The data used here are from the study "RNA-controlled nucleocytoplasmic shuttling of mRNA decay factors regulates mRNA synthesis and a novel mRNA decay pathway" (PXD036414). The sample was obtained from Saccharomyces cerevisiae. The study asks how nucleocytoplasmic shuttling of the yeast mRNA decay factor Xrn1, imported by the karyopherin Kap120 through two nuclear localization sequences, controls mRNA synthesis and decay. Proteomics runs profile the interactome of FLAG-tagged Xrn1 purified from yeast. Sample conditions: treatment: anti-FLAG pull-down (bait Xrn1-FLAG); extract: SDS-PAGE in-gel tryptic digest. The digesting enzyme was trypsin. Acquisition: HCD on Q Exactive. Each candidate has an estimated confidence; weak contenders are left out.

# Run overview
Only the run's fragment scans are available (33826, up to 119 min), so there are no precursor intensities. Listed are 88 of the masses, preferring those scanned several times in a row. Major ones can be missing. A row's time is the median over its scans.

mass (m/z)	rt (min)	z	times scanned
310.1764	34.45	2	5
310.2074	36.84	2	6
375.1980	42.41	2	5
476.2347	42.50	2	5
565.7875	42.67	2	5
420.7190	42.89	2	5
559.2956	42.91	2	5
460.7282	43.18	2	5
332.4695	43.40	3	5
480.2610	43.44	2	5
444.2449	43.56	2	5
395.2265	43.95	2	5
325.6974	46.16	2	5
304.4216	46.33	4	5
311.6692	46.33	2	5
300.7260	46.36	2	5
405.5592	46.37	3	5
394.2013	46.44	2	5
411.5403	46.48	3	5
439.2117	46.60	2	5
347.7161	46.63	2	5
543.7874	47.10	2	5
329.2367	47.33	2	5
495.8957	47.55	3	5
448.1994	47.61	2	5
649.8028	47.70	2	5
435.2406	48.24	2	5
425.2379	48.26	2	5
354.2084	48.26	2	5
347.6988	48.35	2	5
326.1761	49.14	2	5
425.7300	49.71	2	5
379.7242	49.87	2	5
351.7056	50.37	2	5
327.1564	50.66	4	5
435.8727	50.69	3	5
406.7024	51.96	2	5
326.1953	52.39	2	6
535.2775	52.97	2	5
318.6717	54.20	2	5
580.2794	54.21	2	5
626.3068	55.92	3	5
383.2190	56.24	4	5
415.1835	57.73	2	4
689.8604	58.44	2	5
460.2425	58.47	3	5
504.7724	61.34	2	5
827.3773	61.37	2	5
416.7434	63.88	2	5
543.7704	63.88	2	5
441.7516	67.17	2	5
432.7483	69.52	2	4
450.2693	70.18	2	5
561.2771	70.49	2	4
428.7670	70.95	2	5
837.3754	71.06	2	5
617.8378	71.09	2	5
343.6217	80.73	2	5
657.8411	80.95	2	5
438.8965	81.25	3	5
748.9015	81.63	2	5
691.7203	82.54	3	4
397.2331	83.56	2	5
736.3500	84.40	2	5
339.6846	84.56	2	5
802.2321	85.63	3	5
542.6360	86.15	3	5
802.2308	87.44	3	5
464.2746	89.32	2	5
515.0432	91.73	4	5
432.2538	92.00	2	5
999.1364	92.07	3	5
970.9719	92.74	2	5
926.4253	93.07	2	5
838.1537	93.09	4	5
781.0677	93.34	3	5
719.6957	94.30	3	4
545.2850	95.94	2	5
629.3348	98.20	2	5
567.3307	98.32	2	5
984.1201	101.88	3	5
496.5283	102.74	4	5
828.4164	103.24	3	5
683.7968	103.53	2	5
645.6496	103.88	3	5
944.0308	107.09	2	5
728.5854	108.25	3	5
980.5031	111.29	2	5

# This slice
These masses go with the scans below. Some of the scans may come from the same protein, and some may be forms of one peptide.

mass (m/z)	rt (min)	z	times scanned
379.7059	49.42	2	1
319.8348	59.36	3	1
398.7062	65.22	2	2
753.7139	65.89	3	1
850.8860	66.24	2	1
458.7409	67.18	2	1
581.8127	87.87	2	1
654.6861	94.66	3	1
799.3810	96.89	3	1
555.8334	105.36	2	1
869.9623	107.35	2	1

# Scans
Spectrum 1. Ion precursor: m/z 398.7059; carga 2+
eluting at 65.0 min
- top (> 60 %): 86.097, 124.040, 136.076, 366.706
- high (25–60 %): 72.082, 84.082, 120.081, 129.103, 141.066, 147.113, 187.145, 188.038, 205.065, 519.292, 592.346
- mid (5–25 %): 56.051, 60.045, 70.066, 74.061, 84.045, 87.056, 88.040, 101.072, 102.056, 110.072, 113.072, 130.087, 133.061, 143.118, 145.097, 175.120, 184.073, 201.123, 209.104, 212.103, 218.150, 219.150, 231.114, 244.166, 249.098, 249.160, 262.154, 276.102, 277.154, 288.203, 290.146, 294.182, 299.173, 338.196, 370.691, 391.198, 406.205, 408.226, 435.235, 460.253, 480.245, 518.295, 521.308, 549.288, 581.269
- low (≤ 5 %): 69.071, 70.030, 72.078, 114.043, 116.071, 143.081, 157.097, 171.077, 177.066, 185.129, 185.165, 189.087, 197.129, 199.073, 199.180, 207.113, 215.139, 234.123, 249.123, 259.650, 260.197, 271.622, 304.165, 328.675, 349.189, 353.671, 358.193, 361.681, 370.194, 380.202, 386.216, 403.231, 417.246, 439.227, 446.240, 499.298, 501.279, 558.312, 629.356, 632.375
Candidates: {"GM[Oxidation]AINFK": "firm"}
Fragment assignments:
84.082  immonium K-NH3
86.097  immonium L/I
87.056  immonium N
120.081  immonium F
129.103  y1-H2O
130.087  y1-NH3
141.066  b2-CH4SO
147.113  y1
205.065  b2
212.103  b3-CH4SO
276.102  b3
277.154  y2-NH3
294.182  y2
299.173  AIN internal
338.196  y6-CH4SO++
361.681  y6-NH3++
366.706  prec-CH4SO++
370.194  y6++
391.198  y3-NH3
408.226  y3
439.227  b5-CH4SO
446.240  AINF internal
521.308  y4
592.346  y5

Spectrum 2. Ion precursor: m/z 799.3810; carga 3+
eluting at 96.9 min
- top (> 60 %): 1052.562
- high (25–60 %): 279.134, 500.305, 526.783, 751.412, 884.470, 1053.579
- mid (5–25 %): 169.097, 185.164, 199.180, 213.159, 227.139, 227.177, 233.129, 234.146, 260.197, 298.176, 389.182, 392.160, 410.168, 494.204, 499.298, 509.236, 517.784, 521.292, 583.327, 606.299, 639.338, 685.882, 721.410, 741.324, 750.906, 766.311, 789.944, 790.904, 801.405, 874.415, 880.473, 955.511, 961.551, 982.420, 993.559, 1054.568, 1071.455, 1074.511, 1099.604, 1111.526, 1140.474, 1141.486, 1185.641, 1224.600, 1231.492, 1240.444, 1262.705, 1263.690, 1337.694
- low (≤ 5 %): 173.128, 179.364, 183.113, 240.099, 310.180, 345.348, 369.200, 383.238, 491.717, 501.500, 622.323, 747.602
Candidates: {"IGSNAYC[Carbamidomethyl]FSAC[Carbamidomethyl]LPAYTVTSVSK": "good"}
Fragment assignments:
234.146  y2
517.784  y10-H2O++
521.292  y5
526.783  y10++
583.327  y11++
721.410  y7
766.311  b7
884.470  y8
955.511  y9
982.420  b9-H2O
1052.562  y10
1071.455  b10
1231.492  b11

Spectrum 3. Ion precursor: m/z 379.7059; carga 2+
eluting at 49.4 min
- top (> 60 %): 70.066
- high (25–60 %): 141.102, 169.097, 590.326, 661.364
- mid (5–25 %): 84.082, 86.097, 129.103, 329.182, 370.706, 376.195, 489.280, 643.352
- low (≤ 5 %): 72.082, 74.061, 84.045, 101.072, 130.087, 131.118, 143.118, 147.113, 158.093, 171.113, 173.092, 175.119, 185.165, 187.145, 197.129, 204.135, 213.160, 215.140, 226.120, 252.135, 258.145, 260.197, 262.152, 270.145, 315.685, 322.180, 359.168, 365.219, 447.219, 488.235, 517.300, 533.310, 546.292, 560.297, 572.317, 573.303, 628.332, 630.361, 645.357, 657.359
Candidates: {"TPQIGDK": "good"}
Fragment assignments:
70.066  immonium P
74.061  a1
84.045  immonium Q-NH3
84.082  immonium K-NH3
86.097  immonium L/I
101.072  immonium Q
129.103  y1-H2O
130.087  y1-NH3
147.113  y1
171.113  a2
329.182  y6++
370.706  prec-H2O++
560.297  y5
657.359  y6

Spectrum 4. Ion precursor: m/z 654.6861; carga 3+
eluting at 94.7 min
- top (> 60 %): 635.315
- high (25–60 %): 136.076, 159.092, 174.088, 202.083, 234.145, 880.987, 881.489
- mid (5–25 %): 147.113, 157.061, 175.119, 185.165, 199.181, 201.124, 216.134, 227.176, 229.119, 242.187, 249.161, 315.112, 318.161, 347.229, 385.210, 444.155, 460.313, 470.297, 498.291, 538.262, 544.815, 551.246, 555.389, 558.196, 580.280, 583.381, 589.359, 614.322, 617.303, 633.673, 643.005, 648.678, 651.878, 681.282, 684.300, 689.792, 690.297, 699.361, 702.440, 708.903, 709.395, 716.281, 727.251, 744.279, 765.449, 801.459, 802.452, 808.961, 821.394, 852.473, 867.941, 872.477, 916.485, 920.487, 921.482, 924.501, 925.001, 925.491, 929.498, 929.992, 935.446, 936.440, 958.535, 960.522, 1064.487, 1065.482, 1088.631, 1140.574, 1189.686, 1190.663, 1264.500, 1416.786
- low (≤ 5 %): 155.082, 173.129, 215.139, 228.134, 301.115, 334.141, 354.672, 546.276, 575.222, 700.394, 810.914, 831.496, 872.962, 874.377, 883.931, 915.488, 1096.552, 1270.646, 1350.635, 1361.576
Candidates: {"NSGSSLNLTKEELELISK": "firm"}
Fragment assignments:
147.113  y1
174.088  a2
202.083  b2
216.134  y2-H2O
234.145  y2
347.229  y3
460.313  y4
544.815  y9++
589.359  y5
648.678  prec-H2O+++
651.878  y11++
700.394  y12-NH3++
702.440  y6
708.903  y12++
765.449  y13++
808.961  y14++
831.496  y7
852.473  y15++
872.477  y16-NH3++
880.987  y16++
881.489  y16++ isotope
915.488  y17-H2O++
924.501  y17++
925.001  y17++ isotope
960.522  y8
1088.631  y9
1189.686  y10
1416.786  y12

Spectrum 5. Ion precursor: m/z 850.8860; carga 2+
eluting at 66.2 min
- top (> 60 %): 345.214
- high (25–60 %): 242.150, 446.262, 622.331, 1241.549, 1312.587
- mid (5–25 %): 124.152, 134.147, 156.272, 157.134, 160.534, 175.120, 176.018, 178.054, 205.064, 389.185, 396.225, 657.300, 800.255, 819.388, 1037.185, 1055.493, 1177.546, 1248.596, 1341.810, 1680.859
Candidates: {"ALGM[Oxidation]AGESNM[Oxidation]NFTPTK": "good"}
Fragment assignments:
157.134  a2
205.064  GM[Oxidation] internal
242.150  b3
345.214  y3
389.185  b4
396.225  b5-CH4SO
446.262  y4
1055.493  y9
1177.546  y11-CH4SO
1241.549  y11
1248.596  y12-CH4SO
1312.587  y12

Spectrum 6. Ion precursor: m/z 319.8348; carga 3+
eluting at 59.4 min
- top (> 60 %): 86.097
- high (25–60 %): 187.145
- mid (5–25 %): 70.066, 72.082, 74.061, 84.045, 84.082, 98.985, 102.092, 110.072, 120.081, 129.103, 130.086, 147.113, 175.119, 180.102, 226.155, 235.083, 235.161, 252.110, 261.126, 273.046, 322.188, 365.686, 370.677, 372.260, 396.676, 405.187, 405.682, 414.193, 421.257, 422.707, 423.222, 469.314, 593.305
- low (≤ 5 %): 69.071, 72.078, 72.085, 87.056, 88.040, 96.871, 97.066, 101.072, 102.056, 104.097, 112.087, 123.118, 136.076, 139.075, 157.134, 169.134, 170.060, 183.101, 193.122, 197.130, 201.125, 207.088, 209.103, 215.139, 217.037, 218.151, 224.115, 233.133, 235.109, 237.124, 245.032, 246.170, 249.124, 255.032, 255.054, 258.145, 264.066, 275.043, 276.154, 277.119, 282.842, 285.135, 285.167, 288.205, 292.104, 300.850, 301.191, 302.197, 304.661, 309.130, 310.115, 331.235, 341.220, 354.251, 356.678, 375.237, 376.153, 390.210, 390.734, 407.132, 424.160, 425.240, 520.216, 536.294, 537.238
Candidates: {"LNHGDVFR": "firm"}
Fragment assignments:
72.082  immonium V
86.097  immonium L/I
87.056  immonium N
88.040  immonium D
110.072  immonium H
112.087  immonium R-NH3
120.081  immonium F
175.119  y1
183.101  b3++
309.130  NHG internal
310.115  HGD internal
322.188  y2
356.678  y6-H2O++
365.686  y6++
405.187  b4-NH3
414.193  y7-NH3++
421.257  y3
422.707  y7++
424.160  NHGD internal
520.216  b5-NH3
537.238  b5
593.305  y5

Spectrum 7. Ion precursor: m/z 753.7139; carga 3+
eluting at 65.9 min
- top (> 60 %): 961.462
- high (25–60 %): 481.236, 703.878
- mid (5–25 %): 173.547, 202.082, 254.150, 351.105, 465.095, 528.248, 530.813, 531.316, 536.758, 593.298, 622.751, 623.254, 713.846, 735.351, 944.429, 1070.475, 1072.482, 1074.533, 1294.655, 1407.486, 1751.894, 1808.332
Candidates: {"NSSNSKPTQQIIPEGTATTER": "good"}
Fragment assignments:
202.082  b2
481.236  y9++
528.248  b10-NH3++
536.758  b10++
593.298  b11++
735.351  y7
944.429  b9
961.462  y9
1072.482  b10
1074.533  y10
1751.894  y16-H2O

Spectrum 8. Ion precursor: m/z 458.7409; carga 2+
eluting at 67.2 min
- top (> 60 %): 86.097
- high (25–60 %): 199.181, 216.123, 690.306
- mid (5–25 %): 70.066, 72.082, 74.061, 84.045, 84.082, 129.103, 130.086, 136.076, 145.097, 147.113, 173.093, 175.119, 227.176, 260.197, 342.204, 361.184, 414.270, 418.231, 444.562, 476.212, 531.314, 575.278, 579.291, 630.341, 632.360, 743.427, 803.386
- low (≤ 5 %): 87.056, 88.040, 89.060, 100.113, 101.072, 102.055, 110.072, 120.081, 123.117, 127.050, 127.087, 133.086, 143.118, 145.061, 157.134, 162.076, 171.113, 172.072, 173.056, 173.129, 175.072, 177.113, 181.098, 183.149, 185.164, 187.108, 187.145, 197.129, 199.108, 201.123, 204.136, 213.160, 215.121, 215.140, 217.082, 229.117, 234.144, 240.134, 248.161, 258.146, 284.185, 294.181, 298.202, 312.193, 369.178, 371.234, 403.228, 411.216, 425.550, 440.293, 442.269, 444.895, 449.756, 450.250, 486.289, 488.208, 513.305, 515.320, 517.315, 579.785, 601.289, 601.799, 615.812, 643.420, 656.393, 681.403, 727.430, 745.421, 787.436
Candidates: {"LLDVDADR": "firm"}
Fragment assignments:
72.082  immonium V
86.097  immonium L/I
88.040  immonium D
175.119  y1
199.181  a2
227.176  b2
342.204  b3
361.184  y3
476.212  y4
575.278  y5
690.306  y6
803.386  y7

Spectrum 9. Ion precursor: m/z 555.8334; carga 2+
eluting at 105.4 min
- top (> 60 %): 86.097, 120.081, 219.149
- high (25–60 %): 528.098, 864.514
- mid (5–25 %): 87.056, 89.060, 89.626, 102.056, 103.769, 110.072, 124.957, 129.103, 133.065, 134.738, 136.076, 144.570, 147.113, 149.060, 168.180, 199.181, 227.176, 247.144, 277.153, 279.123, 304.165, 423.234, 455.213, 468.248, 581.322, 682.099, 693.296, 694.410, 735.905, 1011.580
Candidates: {"VFGLIISSFK": "firm"}
Fragment assignments:
86.097  immonium L/I
120.081  immonium F
129.103  y1-H2O
147.113  y1
199.181  LI-CO internal
219.149  a2
227.176  LI internal
247.144  b2
277.153  y2-NH3
304.165  b3
468.248  y4
581.322  y5
694.410  y6
864.514  y8
1011.580  y9

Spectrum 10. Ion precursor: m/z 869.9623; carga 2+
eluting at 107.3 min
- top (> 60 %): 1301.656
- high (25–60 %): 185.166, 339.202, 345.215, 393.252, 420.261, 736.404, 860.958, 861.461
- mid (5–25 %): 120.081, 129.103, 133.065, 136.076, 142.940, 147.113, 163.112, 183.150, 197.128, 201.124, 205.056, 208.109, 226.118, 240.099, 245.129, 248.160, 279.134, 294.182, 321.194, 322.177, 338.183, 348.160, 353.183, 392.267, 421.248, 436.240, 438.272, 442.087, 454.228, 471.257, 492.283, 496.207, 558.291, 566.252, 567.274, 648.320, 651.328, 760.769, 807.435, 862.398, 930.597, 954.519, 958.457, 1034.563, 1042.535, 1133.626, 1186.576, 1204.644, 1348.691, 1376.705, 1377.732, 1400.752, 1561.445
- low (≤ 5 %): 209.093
Candidates: {"QPLVPYSFAPFFPTK": "firm"}
Fragment assignments:
120.081  immonium F
129.103  y1-H2O
136.076  immonium Y
147.113  y1
197.128  VP internal
208.109  b2-H2O
209.093  b2-NH3
226.118  b2
245.129  PF internal
248.160  y2
321.194  b3-H2O
322.177  b3-NH3
339.202  b3
345.215  y3
420.261  b4-H2O
421.248  b4-NH3
438.272  b4
492.283  y4
651.328  y11++
736.404  y6
807.435  y7
860.958  prec-H2O++
861.461  prec-NH3++
954.519  y8
1186.576  y10-H2O
1301.656  y11
1376.705  b12-H2O

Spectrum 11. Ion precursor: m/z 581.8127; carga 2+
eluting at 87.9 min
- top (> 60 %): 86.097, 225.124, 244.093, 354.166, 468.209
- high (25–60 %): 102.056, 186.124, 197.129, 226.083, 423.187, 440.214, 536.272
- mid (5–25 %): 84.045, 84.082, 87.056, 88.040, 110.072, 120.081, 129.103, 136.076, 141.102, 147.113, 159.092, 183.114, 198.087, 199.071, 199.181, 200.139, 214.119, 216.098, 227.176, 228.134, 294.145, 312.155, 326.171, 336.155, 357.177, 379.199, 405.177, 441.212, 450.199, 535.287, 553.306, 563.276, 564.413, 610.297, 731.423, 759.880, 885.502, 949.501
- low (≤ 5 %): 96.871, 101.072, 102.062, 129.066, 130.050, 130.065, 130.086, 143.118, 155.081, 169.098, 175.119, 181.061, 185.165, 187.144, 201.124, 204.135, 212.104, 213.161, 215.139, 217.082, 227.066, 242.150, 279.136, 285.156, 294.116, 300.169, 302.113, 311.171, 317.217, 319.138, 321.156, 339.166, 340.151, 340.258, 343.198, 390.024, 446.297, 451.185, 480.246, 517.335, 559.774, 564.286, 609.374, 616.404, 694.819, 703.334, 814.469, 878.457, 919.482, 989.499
Candidates: {"NVAM[Oxidation]DVASIVK": "firm"}
Fragment assignments:
84.082  immonium K-NH3
86.097  immonium L/I
87.056  a1
88.040  immonium D
129.103  y1-H2O
130.086  y1-NH3
147.113  y1
186.124  a2
214.119  b2
285.156  b3
446.297  y4
517.335  y5
616.404  y6
814.469  y8-CH4SO
885.502  y9-CH4SO
949.501  y9

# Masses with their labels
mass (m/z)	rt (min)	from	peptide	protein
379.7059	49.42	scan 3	TPQIGDK	RPA135
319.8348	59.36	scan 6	LNHGDVFR	EMP70
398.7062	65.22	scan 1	GM[Oxidation]AINFK	RPA135
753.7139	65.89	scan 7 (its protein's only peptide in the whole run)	NSSNSKPTQQIIPEGTATTER	MSN4 (rests on one peptide)
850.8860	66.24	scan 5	ALGM[Oxidation]AGESNM[Oxidation]NFTPTK	NAB2
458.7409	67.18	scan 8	LLDVDADR	RRP5
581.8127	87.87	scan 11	NVAM[Oxidation]DVASIVK	RSC8
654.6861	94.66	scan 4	NSGSSLNLTKEELELISK	ERB1
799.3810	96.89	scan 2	IGSNAYC[Carbamidomethyl]FSAC[Carbamidomethyl]LPAYTVTSVSK	LCB1
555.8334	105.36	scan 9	VFGLIISSFK	MNN5
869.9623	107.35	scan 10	QPLVPYSFAPFFPTK	SEC63

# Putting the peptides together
- Scans 1 and 3: 2 peptides of DNA-directed RNA polymerase I subunit RPA135 (RPA135, P22138). These scans cover residues 435-441 and 910-916 of its 1203 residues.